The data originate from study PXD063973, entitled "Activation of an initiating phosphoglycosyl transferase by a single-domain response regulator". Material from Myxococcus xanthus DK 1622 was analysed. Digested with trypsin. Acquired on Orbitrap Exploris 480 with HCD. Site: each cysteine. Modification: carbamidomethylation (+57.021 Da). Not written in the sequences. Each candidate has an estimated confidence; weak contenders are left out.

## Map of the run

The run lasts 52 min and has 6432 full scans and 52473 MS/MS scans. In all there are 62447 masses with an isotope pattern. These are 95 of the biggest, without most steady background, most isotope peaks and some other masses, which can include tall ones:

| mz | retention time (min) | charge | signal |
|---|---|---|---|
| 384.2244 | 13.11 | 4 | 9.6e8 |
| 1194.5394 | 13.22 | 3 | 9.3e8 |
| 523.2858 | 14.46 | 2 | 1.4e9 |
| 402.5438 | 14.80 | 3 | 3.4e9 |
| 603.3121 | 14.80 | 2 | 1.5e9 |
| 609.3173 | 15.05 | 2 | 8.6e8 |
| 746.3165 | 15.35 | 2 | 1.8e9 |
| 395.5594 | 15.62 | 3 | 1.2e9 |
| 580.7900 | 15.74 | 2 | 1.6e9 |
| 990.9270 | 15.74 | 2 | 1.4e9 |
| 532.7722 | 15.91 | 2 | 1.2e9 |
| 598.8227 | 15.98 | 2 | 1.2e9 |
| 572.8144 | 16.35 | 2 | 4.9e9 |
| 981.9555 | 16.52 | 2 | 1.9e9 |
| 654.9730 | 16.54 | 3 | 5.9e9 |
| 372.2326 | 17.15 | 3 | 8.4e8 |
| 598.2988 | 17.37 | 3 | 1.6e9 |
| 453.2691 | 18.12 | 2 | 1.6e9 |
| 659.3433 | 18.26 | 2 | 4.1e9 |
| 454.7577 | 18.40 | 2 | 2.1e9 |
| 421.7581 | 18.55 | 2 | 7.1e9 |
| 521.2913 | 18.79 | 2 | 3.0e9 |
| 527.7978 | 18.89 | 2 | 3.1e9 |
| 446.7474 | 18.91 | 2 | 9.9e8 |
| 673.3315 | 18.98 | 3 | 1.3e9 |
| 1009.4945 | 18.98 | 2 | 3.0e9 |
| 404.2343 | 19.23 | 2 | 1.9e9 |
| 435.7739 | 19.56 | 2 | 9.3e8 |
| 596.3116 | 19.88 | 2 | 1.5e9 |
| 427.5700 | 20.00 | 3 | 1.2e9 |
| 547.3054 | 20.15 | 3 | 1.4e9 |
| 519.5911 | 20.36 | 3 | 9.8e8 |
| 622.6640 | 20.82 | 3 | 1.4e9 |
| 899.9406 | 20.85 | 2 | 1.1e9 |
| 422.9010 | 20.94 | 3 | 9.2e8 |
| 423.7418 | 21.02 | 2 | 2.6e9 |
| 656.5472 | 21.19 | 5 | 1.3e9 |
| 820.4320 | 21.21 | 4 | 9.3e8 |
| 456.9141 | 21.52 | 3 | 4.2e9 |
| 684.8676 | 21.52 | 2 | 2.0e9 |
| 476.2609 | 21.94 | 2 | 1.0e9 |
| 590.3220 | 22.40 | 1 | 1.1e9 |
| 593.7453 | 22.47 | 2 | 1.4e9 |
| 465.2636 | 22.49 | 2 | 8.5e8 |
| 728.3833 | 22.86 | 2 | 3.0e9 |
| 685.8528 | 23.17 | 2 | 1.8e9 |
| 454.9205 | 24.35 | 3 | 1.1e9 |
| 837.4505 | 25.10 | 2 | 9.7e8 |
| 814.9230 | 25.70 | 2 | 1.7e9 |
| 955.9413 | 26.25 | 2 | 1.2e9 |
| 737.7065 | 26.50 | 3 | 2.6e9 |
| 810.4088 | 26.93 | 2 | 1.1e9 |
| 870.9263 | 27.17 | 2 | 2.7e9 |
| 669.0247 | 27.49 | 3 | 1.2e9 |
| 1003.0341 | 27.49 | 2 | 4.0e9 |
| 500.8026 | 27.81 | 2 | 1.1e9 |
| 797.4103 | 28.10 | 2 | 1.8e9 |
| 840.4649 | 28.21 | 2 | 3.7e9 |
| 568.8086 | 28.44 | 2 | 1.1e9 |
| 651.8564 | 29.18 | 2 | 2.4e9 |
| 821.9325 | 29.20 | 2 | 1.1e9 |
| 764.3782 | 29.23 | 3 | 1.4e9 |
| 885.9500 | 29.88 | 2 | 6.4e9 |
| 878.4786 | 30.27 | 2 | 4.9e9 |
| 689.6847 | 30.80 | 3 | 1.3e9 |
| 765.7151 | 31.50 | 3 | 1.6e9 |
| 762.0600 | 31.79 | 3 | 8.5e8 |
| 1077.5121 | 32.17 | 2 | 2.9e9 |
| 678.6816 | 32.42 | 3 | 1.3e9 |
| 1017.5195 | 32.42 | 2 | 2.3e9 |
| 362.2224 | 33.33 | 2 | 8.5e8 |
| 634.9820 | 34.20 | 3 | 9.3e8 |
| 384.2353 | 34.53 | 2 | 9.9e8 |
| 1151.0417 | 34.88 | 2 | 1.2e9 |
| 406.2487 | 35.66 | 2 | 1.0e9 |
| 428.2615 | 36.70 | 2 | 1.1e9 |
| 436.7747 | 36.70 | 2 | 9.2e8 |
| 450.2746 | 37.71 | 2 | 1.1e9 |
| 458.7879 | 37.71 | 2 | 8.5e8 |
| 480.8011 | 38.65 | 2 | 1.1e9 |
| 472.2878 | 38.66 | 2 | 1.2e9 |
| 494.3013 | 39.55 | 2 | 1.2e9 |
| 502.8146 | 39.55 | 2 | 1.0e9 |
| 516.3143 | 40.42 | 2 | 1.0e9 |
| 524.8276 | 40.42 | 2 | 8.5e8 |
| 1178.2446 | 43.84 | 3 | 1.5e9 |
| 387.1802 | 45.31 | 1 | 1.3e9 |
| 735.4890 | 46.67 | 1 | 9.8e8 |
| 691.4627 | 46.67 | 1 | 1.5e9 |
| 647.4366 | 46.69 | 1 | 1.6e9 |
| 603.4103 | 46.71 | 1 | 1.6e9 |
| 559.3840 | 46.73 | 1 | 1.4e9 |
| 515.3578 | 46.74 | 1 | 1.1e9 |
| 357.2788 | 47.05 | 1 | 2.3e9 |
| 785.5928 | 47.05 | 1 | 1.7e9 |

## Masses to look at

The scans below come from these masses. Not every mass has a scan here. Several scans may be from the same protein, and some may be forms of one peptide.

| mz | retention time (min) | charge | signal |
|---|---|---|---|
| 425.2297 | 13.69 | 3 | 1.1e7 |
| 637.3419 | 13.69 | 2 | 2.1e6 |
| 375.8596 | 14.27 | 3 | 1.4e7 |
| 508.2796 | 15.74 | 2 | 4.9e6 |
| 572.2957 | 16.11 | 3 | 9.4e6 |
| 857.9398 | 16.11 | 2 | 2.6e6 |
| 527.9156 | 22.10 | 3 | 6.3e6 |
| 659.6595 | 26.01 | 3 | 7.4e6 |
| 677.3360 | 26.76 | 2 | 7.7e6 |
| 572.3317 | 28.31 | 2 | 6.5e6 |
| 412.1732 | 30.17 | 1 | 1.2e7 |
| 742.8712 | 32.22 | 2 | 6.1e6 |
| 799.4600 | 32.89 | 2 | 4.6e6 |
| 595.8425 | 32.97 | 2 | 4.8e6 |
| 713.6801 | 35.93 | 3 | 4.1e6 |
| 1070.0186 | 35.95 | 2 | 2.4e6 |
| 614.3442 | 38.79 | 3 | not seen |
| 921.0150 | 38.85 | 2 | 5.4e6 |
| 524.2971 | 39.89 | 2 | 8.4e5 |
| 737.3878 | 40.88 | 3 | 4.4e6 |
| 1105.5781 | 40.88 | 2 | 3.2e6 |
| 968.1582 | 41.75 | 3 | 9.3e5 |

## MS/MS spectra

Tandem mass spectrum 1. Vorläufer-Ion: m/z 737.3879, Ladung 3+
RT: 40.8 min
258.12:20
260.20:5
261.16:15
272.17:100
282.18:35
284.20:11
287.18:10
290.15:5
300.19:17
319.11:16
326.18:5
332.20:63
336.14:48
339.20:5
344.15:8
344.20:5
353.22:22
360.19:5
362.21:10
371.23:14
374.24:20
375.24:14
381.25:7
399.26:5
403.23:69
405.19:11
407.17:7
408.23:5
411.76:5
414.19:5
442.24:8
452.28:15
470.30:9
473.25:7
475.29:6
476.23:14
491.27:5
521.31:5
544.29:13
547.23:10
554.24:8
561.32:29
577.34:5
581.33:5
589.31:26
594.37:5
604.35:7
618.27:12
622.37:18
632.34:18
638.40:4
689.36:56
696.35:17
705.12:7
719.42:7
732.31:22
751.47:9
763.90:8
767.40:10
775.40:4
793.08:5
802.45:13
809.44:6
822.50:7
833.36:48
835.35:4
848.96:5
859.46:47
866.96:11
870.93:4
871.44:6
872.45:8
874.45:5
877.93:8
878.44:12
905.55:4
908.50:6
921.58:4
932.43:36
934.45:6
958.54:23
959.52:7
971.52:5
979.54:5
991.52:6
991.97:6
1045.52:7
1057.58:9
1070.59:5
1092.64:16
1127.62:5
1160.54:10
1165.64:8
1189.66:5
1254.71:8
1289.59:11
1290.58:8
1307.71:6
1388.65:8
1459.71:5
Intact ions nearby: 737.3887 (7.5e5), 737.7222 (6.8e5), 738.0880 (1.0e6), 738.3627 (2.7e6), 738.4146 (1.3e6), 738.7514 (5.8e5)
Peaks accounted for: 272.17 y2, 282.18 b3-H2O, 284.20 int. LVA, 300.19 b3, 339.20 int. VAPA, 344.15 int. VED, 353.22 int. APAL, 371.23 int. SLVA, 381.25 b4-H2O, 399.26 b4, 452.28 b5-H2O, 470.30 b5, 547.23 y4, 581.33 int. PALAVE, 618.27 y5, 638.40 b7, 732.31 y6, 751.47 b8, 822.50 b9, 833.36 y7, 870.93 y16^2, 871.44 y16^2 13C, 921.58 b10, 932.43 y8, 1045.52 y9, 1160.54 y10, 1165.64 b12, 1289.59 y11, 1388.65 y12, 1459.71 y13
Rank 1: VSLVAPALAVEDIVTNACDPR
How sure: near certain
Lower-ranked matches: n/a
Protein: Conserved domain protein (MXAN_0751, Q1DEA6)

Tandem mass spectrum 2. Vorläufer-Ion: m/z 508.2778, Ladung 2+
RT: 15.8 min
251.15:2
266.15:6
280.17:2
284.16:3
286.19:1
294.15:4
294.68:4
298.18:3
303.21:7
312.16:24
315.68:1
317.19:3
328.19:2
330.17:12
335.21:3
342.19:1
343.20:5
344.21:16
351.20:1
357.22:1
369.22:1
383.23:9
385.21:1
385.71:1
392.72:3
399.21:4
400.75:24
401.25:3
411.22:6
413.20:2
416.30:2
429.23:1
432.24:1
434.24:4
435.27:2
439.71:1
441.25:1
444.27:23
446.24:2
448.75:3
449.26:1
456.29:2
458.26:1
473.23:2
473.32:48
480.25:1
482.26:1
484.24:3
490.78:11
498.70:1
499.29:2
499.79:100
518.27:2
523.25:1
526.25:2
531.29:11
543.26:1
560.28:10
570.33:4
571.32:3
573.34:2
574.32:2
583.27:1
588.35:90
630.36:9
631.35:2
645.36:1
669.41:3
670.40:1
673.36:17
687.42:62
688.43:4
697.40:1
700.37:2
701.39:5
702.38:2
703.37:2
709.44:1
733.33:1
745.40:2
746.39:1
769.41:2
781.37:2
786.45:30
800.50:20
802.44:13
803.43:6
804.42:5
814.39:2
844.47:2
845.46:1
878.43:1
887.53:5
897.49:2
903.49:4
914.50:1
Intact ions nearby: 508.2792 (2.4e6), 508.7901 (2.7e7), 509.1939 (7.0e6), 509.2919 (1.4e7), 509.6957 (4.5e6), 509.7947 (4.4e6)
Peaks accounted for: 317.19 y3, 343.20 b3, 385.21 y7-NH3^2, 446.24 y4, 448.75 y8-H2O^2, 543.26 y5-NH3, 560.28 y5, 673.36 y6, 769.41 y7-NH3, 786.45 y7, 914.50 y8
Rank 1: TQLLNEAAR
How sure: very likely
Lower-ranked matches: n/a
Protein: Conserved domain protein (MXAN_0751, Q1DEA6)

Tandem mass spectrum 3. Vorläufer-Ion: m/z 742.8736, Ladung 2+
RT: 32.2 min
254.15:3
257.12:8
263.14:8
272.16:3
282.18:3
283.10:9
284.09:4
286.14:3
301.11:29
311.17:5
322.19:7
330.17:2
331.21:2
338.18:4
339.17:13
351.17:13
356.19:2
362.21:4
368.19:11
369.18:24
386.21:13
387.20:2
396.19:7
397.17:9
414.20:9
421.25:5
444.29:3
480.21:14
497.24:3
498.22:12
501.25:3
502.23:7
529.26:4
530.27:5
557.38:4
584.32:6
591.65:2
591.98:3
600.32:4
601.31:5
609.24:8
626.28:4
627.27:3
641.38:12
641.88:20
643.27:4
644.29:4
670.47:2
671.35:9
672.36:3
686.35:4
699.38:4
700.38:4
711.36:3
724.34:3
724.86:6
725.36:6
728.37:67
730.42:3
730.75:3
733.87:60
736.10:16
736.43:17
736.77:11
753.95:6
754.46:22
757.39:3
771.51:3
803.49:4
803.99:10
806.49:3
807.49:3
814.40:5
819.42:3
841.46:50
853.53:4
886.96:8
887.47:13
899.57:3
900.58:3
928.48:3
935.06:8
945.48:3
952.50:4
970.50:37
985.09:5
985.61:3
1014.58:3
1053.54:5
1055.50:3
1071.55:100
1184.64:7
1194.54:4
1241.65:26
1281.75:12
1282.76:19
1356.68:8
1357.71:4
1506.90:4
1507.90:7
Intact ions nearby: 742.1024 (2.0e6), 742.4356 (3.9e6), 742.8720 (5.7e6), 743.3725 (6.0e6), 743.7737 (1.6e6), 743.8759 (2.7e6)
Peaks accounted for: 263.14 int. YV, 283.10 b3-H2O, 284.09 b3-NH3, 286.14 int. DGI, 301.11 b3, 322.19 y2, 386.21 a4, 396.19 b4-H2O, 397.17 b4-NH3, 414.20 b4, 421.25 y3, 497.24 b5-H2O, 498.22 b5-NH3, 584.32 y4, 626.28 b6-H2O, 627.27 b6-NH3, 644.29 b6, 671.35 y5, 728.37 y6, 733.87 parent-H2O^2, 814.40 b8, 841.46 y7, 952.50 y8-H2O, 970.50 y8, 1053.54 y9-H2O, 1071.55 y9, 1184.64 y10, 1241.65 y11, 1356.68 y12
Rank 1: QDGITELGSYVFR
How sure: near certain
Lower-ranked matches: n/a
Protein: Conserved domain protein (MXAN_0751, Q1DEA6)
Likely co-fragmented peptide: QQVYVVPKPGLDQTLLLVGR, charge 3, m/z 741.77; its peaks: 257.12 b2, 331.21 y3, 356.19 b3, 444.29 y4, 557.38 y5, 771.51 y7, 899.57 y8, 1281.75 y12, 1506.90 y14

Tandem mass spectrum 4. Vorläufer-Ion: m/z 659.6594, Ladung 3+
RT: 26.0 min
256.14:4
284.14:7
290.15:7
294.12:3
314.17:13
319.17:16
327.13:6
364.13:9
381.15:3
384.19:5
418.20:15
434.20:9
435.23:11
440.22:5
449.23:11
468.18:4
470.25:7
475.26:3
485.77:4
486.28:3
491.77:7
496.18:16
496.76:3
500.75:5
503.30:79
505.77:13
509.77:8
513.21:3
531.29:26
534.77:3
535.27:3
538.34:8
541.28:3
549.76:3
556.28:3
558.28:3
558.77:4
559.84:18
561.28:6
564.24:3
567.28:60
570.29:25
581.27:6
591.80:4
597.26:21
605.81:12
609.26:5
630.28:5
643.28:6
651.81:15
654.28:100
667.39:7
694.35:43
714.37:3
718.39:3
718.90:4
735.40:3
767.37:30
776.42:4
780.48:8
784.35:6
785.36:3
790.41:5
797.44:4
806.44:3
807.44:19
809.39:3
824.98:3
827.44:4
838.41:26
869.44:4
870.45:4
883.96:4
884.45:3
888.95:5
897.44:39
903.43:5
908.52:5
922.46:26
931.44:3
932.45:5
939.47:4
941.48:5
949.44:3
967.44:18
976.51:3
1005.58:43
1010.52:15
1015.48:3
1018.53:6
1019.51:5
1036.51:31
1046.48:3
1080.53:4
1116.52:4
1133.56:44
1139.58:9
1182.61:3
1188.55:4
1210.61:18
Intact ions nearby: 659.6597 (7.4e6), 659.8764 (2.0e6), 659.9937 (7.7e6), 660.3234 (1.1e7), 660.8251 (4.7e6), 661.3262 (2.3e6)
Peaks accounted for: 314.17 int. LEA, 319.17 y3, 384.19 y7^2, 434.20 y4, 440.22 b9-H2O^2, 449.23 b9^2, 496.76 b10-H2O^2, 505.77 b10^2, 561.28 b11-H2O^2, 570.29 b11^2, 597.26 y5, 605.81 b12^2, 654.28 y6, 767.37 y7, 784.35 b8, 838.41 y8, 869.44 a9, 870.45 a9 13C, 888.95 y17^2, 897.44 b9, 949.44 y9-H2O, 967.44 y9, 1010.52 b10, 1080.53 y10, 1139.58 b11, 1182.61 a12, 1210.61 b12
Rank 1: AETGRDPGLLEAIGYDSGR
How sure: near certain
Lower-ranked matches: n/a
Protein: Conserved domain protein (MXAN_0751, Q1DEA6)
Likely co-fragmented peptide: WPNDLYLQDR, charge 2, m/z 660.32; its peaks: 284.14 b2, 290.15 y2, 418.20 y3, 513.21 b4, 531.29 y4, 694.35 y5, 807.44 y6, 922.46 y7, 1036.51 y8, 1133.56 y9

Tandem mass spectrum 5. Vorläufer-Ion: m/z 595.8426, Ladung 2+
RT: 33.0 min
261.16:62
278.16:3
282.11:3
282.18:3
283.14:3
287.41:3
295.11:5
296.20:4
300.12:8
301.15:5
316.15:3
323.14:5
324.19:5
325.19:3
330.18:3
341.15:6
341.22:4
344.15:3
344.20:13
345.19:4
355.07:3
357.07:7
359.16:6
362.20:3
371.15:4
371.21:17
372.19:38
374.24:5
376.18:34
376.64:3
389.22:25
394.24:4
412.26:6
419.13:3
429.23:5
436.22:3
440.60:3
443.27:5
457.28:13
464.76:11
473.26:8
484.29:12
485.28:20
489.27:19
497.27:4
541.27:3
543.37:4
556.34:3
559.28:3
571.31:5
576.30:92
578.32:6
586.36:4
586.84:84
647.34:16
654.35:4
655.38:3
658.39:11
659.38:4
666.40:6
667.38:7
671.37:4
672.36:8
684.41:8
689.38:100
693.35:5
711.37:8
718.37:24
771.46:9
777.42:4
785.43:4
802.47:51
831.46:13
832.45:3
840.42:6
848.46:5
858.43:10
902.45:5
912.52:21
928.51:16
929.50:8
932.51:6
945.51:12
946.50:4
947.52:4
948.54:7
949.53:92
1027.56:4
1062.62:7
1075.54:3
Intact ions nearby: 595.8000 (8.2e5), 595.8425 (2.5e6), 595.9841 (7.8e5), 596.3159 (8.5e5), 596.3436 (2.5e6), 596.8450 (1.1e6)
Peaks accounted for: 261.16 y2, 316.15 int. SID, 345.19 y6^2, 359.16 y3-NH3, 371.21 b3-H2O, 372.19 b3-NH3, 374.24 int. LFL, 376.18 y3, 389.22 b3, 429.23 int. LSID, 484.29 b4-H2O, 485.28 b4-NH3, 489.27 y4, 576.30 y5, 586.84 parent-H2O^2, 671.37 y6-H2O, 672.36 y6-NH3, 684.41 b6-H2O, 689.38 y6, 785.43 y7-NH3, 802.47 y7, 912.52 b8-H2O, 932.51 y8-NH3, 949.53 y8, 1062.62 y9
Rank 1: QLFLLSIDNK
How sure: near certain
Lower-ranked matches: n/a
Protein: Conserved domain protein (MXAN_0751, Q1DEA6)

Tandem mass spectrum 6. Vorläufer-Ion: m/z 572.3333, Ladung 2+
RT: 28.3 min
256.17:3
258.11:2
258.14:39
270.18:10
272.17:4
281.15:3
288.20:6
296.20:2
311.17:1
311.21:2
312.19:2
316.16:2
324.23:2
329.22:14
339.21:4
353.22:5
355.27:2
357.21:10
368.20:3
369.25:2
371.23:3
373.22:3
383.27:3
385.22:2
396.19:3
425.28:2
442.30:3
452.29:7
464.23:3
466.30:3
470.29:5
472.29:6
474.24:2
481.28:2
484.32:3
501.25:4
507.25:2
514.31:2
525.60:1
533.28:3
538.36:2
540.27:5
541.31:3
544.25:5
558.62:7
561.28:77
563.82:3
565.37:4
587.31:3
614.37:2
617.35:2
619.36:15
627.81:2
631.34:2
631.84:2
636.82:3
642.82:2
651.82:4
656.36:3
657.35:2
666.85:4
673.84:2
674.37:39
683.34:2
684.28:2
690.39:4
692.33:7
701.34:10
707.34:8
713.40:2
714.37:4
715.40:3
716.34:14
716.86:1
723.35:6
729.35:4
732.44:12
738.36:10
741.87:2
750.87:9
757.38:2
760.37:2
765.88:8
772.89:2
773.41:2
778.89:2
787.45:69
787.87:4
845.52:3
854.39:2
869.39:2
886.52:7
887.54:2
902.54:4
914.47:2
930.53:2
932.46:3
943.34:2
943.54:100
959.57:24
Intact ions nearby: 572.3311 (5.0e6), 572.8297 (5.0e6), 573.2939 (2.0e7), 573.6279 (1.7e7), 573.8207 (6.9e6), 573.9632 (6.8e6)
Peaks accounted for: 256.17 int. VGV, 258.14 b3, 270.18 int. GVL, 281.15 y5^2, 316.16 y3-NH3, 324.23 int. LLP, 329.22 a4, 339.21 b4-H2O, 357.21 b4, 369.25 int. VGVL, 383.27 int. GVLL, 442.30 a5, 452.29 b5-H2O, 464.23 y4, 470.29 b5, 544.25 y5-NH3, 561.28 y5, 563.82 parent-NH3^2, 565.37 b6-H2O, 657.35 y6-NH3, 674.37 y6, 787.45 y7, 886.52 y8, 943.54 y9
Rank 1: TVGVLLPMTGR
How sure: near certain
Lower-ranked matches: n/a
Protein: Conserved domain protein (MXAN_0751, Q1DEA6)

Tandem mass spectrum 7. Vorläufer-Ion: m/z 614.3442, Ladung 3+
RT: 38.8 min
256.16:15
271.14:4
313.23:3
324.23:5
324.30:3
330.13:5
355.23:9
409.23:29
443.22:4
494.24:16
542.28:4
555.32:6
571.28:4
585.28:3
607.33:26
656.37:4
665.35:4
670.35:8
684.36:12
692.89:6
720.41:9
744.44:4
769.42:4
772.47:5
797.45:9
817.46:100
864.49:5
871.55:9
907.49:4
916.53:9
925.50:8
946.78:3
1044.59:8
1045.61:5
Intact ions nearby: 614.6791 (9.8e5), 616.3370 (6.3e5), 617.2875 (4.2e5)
Peaks accounted for: 256.16 b3, 324.23 int. PLL, 330.13 int. AEE, 355.23 b4, 409.23 y7^2, 443.22 int. AEEL, 494.24 y4, 555.32 b6, 607.33 y5, 684.36 b7, 720.41 y6, 797.45 b8, 817.46 y7, 907.49 b9-H2O, 916.53 y8, 925.50 b9, 1044.59 y9
Rank 1: AALVAEELQVPLLTMSR
How sure: near certain
Lower-ranked matches: n/a
Protein: Conserved domain protein (MXAN_0751, Q1DEA6)

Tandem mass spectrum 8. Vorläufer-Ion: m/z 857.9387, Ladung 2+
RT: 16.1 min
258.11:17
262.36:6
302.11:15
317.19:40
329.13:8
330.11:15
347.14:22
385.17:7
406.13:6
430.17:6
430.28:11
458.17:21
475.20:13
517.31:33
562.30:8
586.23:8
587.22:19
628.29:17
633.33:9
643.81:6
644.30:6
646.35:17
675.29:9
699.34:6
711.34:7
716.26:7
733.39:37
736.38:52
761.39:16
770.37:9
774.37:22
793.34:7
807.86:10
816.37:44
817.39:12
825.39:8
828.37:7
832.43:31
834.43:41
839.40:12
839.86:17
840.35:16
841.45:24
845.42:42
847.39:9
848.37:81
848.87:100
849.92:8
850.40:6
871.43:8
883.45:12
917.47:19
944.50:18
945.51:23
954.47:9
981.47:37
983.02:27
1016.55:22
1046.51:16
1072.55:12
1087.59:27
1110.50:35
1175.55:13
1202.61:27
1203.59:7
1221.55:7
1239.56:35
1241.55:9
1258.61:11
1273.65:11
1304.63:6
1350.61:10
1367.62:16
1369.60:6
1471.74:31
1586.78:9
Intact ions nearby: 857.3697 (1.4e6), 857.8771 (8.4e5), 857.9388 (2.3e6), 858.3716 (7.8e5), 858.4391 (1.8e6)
Peaks accounted for: 258.11 int. ADA, 385.17 int. DPTA, 562.30 y5, 628.29 b6, 633.33 y6, 699.34 b7, 736.38 y15^2, 761.39 y7, 770.37 b8, 832.43 y8, 883.45 b9, 945.51 y9, 954.47 b10, 1016.55 y10, 1087.59 y11, 1202.61 y12, 1273.65 y13, 1471.74 y15, 1586.78 y16
Rank 1: KDPTADAALAQASQTAR
How sure: near certain
Lower-ranked matches: n/a
Protein: Conserved domain protein (MXAN_0751, Q1DEA6)

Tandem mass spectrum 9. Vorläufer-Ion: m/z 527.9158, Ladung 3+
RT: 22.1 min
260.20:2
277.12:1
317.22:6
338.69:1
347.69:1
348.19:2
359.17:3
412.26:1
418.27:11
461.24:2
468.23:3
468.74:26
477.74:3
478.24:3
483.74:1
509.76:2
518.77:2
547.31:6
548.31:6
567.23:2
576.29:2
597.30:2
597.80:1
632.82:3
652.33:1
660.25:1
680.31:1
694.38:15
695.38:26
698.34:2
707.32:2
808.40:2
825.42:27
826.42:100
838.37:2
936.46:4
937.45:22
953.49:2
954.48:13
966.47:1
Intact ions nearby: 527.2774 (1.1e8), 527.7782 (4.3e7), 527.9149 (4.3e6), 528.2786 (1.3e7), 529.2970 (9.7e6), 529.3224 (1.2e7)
Peaks accounted for: 461.24 y5, 483.74 y9^2, 597.30 y11^2, 632.82 y12^2, 698.34 y13^2, 838.37 y8, 966.47 y9
Rank 1: DAMANLKDFDGATGR
How sure: very likely
Lower-ranked matches: n/a
Protein: Conserved domain protein (MXAN_0751, Q1DEA6)
Likely co-fragmented peptide: VQMFETGIK, charge 2, m/z 526.78; its peaks: 260.20 y2, 317.22 y3, 359.17 b3, 418.27 y4, 547.31 y5, 694.38 y6, 825.42 y7

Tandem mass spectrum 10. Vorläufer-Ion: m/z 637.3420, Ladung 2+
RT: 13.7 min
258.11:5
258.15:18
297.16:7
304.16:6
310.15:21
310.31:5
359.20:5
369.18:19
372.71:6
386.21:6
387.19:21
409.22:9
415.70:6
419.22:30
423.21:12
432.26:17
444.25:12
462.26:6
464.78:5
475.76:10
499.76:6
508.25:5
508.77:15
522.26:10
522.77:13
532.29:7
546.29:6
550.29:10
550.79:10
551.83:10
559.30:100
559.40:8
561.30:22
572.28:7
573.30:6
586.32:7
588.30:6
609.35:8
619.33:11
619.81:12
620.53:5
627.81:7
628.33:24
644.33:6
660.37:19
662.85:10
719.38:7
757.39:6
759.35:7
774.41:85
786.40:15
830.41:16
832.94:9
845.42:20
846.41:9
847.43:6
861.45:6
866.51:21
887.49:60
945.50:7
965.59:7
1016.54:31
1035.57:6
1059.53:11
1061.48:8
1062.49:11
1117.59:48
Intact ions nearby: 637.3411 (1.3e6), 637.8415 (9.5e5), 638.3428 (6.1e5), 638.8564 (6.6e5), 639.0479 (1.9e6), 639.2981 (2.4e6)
Peaks accounted for: 258.15 b3, 304.16 y2, 369.18 b4-H2O, 387.19 b4, 432.26 y3, 444.25 y7^2, 499.76 y8-H2O^2, 508.77 y8^2, 550.29 b10^2, 550.79 y9-NH3^2, 559.30 y9^2, 561.30 y4, 628.33 parent-H2O^2, 660.37 y5, 757.39 y6-NH3, 774.41 y6, 887.49 y7, 1016.54 y8, 1117.59 y9
Rank 1: GVTEINVEKER
How sure: near certain
Lower-ranked matches: n/a
Protein: Conserved domain protein (MXAN_0751, Q1DEA6)
Likely co-fragmented peptide: TAHVHVVLAEAK, charge 2, m/z 637.86; its peaks: 310.15 b3, 409.22 b4, 866.51 y8, 965.59 y9

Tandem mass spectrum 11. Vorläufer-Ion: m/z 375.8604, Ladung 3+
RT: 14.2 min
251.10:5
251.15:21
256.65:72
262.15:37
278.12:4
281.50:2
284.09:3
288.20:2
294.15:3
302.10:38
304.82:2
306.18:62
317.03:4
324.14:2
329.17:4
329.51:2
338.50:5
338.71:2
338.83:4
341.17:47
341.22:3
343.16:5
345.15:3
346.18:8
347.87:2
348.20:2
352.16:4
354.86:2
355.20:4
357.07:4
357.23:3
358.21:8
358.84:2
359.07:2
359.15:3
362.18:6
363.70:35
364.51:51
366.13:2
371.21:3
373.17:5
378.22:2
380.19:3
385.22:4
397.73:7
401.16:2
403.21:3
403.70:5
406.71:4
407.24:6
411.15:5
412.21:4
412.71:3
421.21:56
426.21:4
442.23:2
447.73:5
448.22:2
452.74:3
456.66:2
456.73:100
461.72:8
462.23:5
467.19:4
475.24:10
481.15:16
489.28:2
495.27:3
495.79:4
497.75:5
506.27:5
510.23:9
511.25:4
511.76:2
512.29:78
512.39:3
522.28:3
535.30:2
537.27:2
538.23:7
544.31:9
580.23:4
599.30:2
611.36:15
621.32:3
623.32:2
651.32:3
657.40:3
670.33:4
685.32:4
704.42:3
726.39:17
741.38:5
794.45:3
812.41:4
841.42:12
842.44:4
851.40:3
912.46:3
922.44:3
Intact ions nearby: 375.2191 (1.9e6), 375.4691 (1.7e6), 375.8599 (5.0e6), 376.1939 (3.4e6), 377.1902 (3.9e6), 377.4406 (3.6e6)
Peaks accounted for: 362.18 y6-H2O^2, 406.71 y7^2, 442.23 y8^2, 462.23 y3, 497.75 y9-H2O^2, 599.30 y4, 670.33 y5, 741.38 y6, 812.41 y7
Rank 1: LEAAAAHWEK
How sure: very likely
Lower-ranked matches: n/a
Protein: Serine/threonine protein kinase (MXAN_0525, Q1DEX9)
Likely co-fragmented peptide: HLEKPVHISVNPK, charge 4, m/z 375.22; its peaks: 251.15 b2, 358.21 y3, 380.19 b3, 544.31 y5, 657.40 y6, 704.42 b6

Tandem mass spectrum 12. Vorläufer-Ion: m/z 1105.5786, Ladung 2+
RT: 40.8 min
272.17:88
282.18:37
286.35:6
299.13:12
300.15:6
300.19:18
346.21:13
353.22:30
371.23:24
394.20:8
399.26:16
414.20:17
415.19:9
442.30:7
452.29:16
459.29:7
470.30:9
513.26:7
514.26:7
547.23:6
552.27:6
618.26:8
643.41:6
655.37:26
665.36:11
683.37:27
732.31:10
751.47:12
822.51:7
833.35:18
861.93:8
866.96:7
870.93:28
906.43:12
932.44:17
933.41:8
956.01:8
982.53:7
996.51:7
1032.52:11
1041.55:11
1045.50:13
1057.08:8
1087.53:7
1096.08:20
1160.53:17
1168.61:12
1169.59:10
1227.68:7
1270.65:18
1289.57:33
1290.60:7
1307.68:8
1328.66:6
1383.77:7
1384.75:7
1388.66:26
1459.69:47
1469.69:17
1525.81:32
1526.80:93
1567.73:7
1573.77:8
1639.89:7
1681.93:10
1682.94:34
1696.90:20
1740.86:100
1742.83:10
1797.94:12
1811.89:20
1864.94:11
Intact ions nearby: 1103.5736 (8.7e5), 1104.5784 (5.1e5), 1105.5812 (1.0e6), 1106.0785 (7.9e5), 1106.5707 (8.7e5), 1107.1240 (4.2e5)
The same neutral mass as scan 1, in a different charge state and at about the same time. The peaks in common include scan 1's y7, y8, y9, y10, y11, y12, y13 and y16^2.
Peaks accounted for: 272.17 y2, 282.18 b3-H2O, 300.15 int. AVE, 300.19 b3, 353.22 int. APAL, 371.23 int. SLVA, 399.26 b4, 442.30 a5, 452.29 b5-H2O, 470.30 b5, 547.23 y4, 618.26 y5, 732.31 y6, 751.47 b8, 822.51 b9, 833.35 y7, 861.93 y16-H2O^2, 870.93 y16^2, 906.43 y17^2, 932.44 y8, 1045.50 y9, 1160.53 y10, 1289.57 y11, 1388.66 y12, 1459.69 y13, 1740.86 y16, 1811.89 y17
Rank 1: VSLVAPALAVEDIVTNACDPR
How sure: near certain
Lower-ranked matches: n/a
Protein: Conserved domain protein (MXAN_0751, Q1DEA6)

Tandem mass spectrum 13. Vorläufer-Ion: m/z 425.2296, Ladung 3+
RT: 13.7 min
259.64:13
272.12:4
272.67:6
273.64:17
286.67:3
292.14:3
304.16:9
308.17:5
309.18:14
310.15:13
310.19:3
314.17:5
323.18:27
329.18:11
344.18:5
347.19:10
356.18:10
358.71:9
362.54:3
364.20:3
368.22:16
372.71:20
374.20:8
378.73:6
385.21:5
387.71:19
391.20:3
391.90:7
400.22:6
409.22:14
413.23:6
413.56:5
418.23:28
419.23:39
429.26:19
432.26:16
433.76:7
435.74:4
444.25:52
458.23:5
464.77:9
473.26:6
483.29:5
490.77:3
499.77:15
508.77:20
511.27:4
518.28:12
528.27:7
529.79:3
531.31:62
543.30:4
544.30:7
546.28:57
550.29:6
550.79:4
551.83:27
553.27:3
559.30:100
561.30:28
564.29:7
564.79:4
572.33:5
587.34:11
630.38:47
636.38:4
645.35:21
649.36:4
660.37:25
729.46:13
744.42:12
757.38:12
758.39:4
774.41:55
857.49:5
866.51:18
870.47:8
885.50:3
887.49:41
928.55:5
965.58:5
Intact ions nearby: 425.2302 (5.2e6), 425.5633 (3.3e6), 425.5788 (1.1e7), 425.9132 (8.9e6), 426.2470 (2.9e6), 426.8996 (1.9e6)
The same neutral mass as scan 10, at another charge and at about the same time. Shared peaks include that scan's y3, y4, y5, y6, y7, y7^2, y8^2 and y9^2.
Peaks accounted for: 304.16 y2, 344.18 int. TEI, 387.71 y6^2, 419.23 parent-H2O^3, 432.26 y3, 435.74 y7-NH3^2, 444.25 y7^2, 499.77 y8-H2O^2, 508.77 y8^2, 550.79 y9-NH3^2, 559.30 y9^2, 561.30 y4, 660.37 y5, 757.38 y6-NH3, 774.41 y6, 870.47 y7-NH3, 887.49 y7
Rank 1: GVTEINVEKER
How sure: near certain
Lower-ranked matches: n/a
Protein: Conserved domain protein (MXAN_0751, Q1DEA6)
Likely co-fragmented peptide: TAHVHVVLAEAK, charge 3, m/z 425.58; its peaks: 310.15 b3, 347.19 y3, 409.22 b4, 418.23 y4, 531.31 y5, 546.28 b5, 630.38 y6, 645.35 b6, 729.46 y7, 866.51 y8, 965.58 y9

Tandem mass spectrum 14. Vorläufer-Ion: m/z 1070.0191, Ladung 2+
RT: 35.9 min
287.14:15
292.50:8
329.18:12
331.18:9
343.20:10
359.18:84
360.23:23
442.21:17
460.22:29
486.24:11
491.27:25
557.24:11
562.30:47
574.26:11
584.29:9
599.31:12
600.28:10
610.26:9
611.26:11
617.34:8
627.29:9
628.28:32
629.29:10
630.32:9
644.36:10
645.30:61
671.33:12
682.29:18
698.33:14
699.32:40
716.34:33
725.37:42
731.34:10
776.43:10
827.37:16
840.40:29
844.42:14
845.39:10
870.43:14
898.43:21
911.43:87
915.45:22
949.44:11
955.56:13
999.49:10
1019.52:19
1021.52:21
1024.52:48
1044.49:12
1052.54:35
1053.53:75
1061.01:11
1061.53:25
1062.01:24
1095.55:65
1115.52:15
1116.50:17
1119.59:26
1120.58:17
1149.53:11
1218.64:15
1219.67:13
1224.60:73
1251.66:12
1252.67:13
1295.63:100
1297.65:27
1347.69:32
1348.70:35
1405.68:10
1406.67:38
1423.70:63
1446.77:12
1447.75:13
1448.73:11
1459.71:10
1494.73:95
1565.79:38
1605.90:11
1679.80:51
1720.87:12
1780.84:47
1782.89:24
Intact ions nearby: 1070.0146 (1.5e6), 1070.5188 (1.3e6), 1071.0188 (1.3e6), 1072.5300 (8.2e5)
Peaks accounted for: 287.14 int. TNA, 329.18 int. LTN, 331.18 a3, 343.20 y3-NH3, 359.18 b3, 360.23 y3, 442.21 b4-H2O, 460.22 b4, 491.27 y4, 557.24 b5-NH3, 562.30 y5, 574.26 b5, 627.29 b6-H2O, 628.28 b6-NH3, 645.30 b6, 698.33 b7-H2O, 699.32 b7-NH3, 716.34 b7, 725.37 y6, 827.37 b8-NH3, 840.40 y7, 911.43 y8, 915.45 b9, 1024.52 y9, 1044.49 b10, 1061.01 parent-H2O^2, 1095.55 y10, 1115.52 b11, 1224.60 y11, 1295.63 y12, 1405.68 y13-H2O, 1406.67 y13-NH3, 1423.70 y13, 1494.73 y14, 1565.79 y15, 1679.80 y16, 1780.84 y17
Rank 1: NMLTNAAQAEAIADYAMNVK
How sure: near certain
Lower-ranked matches: n/a
Protein: Conserved domain protein (MXAN_0751, Q1DEA6)

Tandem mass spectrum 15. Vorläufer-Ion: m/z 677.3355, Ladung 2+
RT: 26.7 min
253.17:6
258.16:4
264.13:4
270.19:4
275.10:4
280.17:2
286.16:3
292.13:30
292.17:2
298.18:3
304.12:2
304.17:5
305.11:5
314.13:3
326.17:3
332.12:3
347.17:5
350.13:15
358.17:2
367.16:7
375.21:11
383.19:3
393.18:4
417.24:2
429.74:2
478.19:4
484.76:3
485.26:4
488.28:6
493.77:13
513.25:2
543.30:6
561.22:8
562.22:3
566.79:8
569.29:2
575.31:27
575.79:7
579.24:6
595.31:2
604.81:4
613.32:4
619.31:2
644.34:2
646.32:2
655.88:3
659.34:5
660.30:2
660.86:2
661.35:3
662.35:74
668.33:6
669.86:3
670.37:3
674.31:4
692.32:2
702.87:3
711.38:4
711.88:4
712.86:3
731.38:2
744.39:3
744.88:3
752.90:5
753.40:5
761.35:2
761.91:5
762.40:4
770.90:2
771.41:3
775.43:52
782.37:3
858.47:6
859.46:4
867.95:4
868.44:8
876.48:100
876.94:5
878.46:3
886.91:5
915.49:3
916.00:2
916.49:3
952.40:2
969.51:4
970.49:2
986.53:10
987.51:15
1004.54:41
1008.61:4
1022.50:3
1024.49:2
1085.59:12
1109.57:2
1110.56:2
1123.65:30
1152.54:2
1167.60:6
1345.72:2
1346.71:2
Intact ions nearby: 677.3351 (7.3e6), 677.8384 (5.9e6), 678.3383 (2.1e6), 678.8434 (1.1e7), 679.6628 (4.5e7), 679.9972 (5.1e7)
Peaks accounted for: 264.13 int. YQ-CO, 292.13 int. YQ, 304.17 y2, 332.12 b3-H2O, 350.13 b3, 358.17 y3-NH3, 393.18 int. YQT, 429.74 y8-H2O^2, 478.19 b4, 488.28 y4, 493.77 y9-H2O^2, 562.22 b5-NH3, 575.31 y5, 575.79 y10-NH3^2, 579.24 b5, 644.34 y6-H2O, 662.35 y6, 668.33 parent-H2O^2, 674.31 b6-H2O, 692.32 b6, 761.35 b7-H2O, 775.43 y7, 858.47 y8-H2O, 859.46 y8-NH3, 876.48 y8, 986.53 y9-H2O, 987.51 y9-NH3, 1004.54 y9, 1167.60 y10
Rank 1: DAYQTLSSLAER
How sure: near certain
Lower-ranked matches: n/a
Protein: Conserved domain protein (MXAN_0751, Q1DEA6)

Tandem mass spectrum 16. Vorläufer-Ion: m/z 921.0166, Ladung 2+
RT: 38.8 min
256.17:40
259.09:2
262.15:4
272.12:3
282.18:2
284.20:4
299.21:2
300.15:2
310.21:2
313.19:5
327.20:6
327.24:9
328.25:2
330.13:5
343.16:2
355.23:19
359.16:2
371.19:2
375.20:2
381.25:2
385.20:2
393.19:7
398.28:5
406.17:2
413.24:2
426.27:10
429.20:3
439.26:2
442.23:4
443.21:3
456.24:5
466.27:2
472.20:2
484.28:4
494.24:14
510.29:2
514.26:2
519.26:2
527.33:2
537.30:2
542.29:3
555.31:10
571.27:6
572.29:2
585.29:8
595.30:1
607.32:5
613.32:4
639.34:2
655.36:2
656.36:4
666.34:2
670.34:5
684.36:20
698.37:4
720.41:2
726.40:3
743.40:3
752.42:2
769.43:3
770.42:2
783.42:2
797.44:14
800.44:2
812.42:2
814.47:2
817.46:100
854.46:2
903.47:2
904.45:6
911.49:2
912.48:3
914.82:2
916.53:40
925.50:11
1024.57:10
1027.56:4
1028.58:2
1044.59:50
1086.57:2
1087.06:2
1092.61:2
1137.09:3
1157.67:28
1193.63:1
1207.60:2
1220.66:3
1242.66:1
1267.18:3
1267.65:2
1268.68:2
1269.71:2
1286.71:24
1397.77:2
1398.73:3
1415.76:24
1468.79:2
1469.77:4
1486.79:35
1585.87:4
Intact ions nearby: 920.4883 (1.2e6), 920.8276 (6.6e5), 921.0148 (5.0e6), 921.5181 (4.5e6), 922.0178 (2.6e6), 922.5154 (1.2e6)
The same neutral mass as scan 7, in a different charge state and at about the same time. The peaks in common include that scan's b8, b9, y4, y5, y6, y7, y8 and y9.
Peaks accounted for: 256.17 b3, 259.09 int. EE, 262.15 y2, 284.20 int. ALV, 300.15 int. VAE, 310.21 int. VPL, 327.24 a4, 330.13 int. AEE, 355.23 b4, 371.19 int. ELQ, 393.19 y3, 398.28 a5, 413.24 int. LVAE, 426.27 b5, 429.20 int. VAEE, 443.21 int. AEEL, 494.24 y4, 537.30 b6-H2O, 555.31 b6, 607.32 y5, 656.36 a7, 666.34 b7-H2O, 684.36 b7, 720.41 y6, 797.44 b8, 800.44 y7-NH3, 817.46 y7, 916.53 y8, 925.50 b9, 1024.57 b10, 1027.56 y9-NH3, 1044.59 y9, 1157.67 y10, 1286.71 y11, 1398.73 y12-NH3, 1415.76 y12, 1468.79 y13-H2O, 1469.77 y13-NH3, 1486.79 y13, 1585.87 y14
Rank 1: AALVAEELQVPLLTMSR
How sure: near certain
Lower-ranked matches: n/a
Protein: Conserved domain protein (MXAN_0751, Q1DEA6)

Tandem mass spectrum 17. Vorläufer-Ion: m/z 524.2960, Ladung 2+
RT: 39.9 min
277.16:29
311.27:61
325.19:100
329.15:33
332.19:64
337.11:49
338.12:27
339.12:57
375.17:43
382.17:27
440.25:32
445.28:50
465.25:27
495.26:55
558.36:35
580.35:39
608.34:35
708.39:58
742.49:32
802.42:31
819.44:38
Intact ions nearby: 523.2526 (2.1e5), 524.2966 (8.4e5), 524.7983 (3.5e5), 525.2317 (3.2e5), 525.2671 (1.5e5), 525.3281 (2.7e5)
Peaks accounted for: 325.19 y3-H2O, 332.19 b3, 440.25 y4, 445.28 b4, 580.35 a5, 608.34 b5, 802.42 b7-NH3, 819.44 b7
Rank 1: FALLYPNIP
How sure: near certain
Lower-ranked matches: n/a
Protein: Conserved domain protein (MXAN_0751, Q1DEA6)

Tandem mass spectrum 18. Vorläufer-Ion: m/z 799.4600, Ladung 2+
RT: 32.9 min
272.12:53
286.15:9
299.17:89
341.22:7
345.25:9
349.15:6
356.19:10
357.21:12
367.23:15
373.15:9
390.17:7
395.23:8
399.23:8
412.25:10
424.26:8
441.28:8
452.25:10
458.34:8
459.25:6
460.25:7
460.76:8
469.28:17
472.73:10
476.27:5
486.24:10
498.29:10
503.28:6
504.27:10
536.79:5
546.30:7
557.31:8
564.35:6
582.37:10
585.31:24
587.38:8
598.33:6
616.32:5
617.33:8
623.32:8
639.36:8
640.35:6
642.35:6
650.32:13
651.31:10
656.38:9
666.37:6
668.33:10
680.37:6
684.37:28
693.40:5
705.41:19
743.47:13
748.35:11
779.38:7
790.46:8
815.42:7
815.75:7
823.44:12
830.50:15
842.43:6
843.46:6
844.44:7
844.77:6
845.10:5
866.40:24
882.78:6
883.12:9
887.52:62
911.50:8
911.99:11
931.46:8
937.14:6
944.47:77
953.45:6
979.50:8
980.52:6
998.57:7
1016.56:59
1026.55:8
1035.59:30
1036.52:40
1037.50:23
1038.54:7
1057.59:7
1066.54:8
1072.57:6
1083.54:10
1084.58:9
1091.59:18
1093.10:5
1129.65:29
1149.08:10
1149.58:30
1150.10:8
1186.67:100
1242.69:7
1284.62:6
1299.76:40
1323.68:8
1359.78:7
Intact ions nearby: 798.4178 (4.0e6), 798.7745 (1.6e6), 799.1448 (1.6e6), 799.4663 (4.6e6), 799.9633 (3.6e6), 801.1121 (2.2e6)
Peaks accounted for: 299.17 b3, 345.25 y3, 395.23 b4-NH3, 412.25 b4, 441.28 a5, 452.25 b5-NH3, 458.34 y4, 469.28 b5, 564.35 b6-H2O, 587.38 y5, 693.40 b7-H2O, 705.41 y14-H2O^2, 743.47 y7, 790.46 parent-H2O^2, 830.50 y8, 887.52 y9, 998.57 y10-H2O, 1016.56 y10, 1129.65 y11, 1186.67 y12, 1299.76 y13
Rank 1: GIQLGLEGSGVELVVK
How sure: toss-up
Lower-ranked matches: GLQLGLEGSGVELVVK (toss-up)
Leucine and isoleucine cannot be told apart here.
Protein: Conserved domain protein (MXAN_0751, Q1DEA6)
Likely co-fragmented peptide: VGDLYNSFMDTQHIESLGLKPVSDELER, charge 4, m/z 798.89; its peaks: 272.12 b3, 748.35 y6, 944.47 y8, 1072.57 y9

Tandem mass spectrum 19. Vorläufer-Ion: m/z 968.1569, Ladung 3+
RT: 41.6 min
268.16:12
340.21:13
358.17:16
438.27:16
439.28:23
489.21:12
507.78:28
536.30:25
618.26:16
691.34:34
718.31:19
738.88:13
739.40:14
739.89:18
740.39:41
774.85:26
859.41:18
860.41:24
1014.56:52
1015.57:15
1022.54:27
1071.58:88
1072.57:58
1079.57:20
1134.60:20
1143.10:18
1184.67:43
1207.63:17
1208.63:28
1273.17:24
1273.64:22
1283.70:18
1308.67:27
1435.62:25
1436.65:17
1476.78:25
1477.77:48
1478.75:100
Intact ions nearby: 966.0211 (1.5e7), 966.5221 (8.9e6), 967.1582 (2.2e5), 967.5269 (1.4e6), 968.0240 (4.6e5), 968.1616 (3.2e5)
Peaks accounted for: 358.17 b4, 489.21 b5, 507.78 y9^2, 536.30 y10^2, 618.26 b6, 691.34 y6, 859.41 b8, 1014.56 y9, 1022.54 y20^2, 1071.58 y10, 1134.60 y22-NH3^2, 1143.10 y22^2, 1184.67 y11, 1207.63 y23^2, 1273.17 y24^2, 1308.67 y25^2, 1435.62 b14
Rank 1: TGQAMEQLAFDDGAIAVLGPLLADDSKR
How sure: very likely
Lower-ranked matches: n/a
Protein: Conserved domain protein (MXAN_0751, Q1DEA6)

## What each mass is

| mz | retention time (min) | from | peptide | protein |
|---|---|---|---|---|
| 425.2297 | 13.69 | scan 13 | GVTEINVEKER | Conserved domain protein (Q1DEA6) |
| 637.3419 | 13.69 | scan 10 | GVTEINVEKER | Conserved domain protein (Q1DEA6) |
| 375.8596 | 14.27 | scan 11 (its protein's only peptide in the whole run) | LEAAAAHWEK | Serine/threonine protein kinase (Q1DEX9) (rests on one peptide) |
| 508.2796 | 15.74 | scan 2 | TQLLNEAAR | Conserved domain protein (Q1DEA6) |
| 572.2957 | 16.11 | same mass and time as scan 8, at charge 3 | KDPTADAALAQASQTAR | Conserved domain protein (Q1DEA6) |
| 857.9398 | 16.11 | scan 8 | KDPTADAALAQASQTAR | Conserved domain protein (Q1DEA6) |
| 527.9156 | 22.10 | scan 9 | DAMANLKDFDGATGR | Conserved domain protein (Q1DEA6) |
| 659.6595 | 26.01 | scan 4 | AETGRDPGLLEAIGYDSGR | Conserved domain protein (Q1DEA6) |
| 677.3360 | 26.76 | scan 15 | DAYQTLSSLAER | Conserved domain protein (Q1DEA6) |
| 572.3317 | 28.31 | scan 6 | TVGVLLPMTGR | Conserved domain protein (Q1DEA6) |
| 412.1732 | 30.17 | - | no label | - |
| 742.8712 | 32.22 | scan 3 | QDGITELGSYVFR | Conserved domain protein (Q1DEA6) |
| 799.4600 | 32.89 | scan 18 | GIQLGLEGSGVELVVK (I or L uncertain) | Conserved domain protein (Q1DEA6) |
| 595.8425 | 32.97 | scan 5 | QLFLLSIDNK | Conserved domain protein (Q1DEA6) |
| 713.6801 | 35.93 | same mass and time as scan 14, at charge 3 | NMLTNAAQAEAIADYAMNVK | Conserved domain protein (Q1DEA6) |
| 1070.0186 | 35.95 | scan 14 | NMLTNAAQAEAIADYAMNVK | Conserved domain protein (Q1DEA6) |
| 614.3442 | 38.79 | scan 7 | AALVAEELQVPLLTMSR | Conserved domain protein (Q1DEA6) |
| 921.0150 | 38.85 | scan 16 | AALVAEELQVPLLTMSR | Conserved domain protein (Q1DEA6) |
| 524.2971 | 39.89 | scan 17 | FALLYPNIP | Conserved domain protein (Q1DEA6) |
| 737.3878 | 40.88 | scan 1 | VSLVAPALAVEDIVTNACDPR | Conserved domain protein (Q1DEA6) |
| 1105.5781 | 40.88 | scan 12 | VSLVAPALAVEDIVTNACDPR | Conserved domain protein (Q1DEA6) |
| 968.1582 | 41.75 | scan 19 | TGQAMEQLAFDDGAIAVLGPLLADDSKR | Conserved domain protein (Q1DEA6) |

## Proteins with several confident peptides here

- Scans 1, 2, 3, 4, 5, 6, 7, 8, 9, 10, 12, 13, 14, 15, 16, 17, 18 and 19: 15 peptides of Conserved domain protein (MXAN_0751, Q1DEA6). These scans cover residues 59-75, 156-167, 174-182, 301-311, 322-337, 346-423, 428-436, 534-554, 630-648, 668-682 and 694-714 of its 726 residues.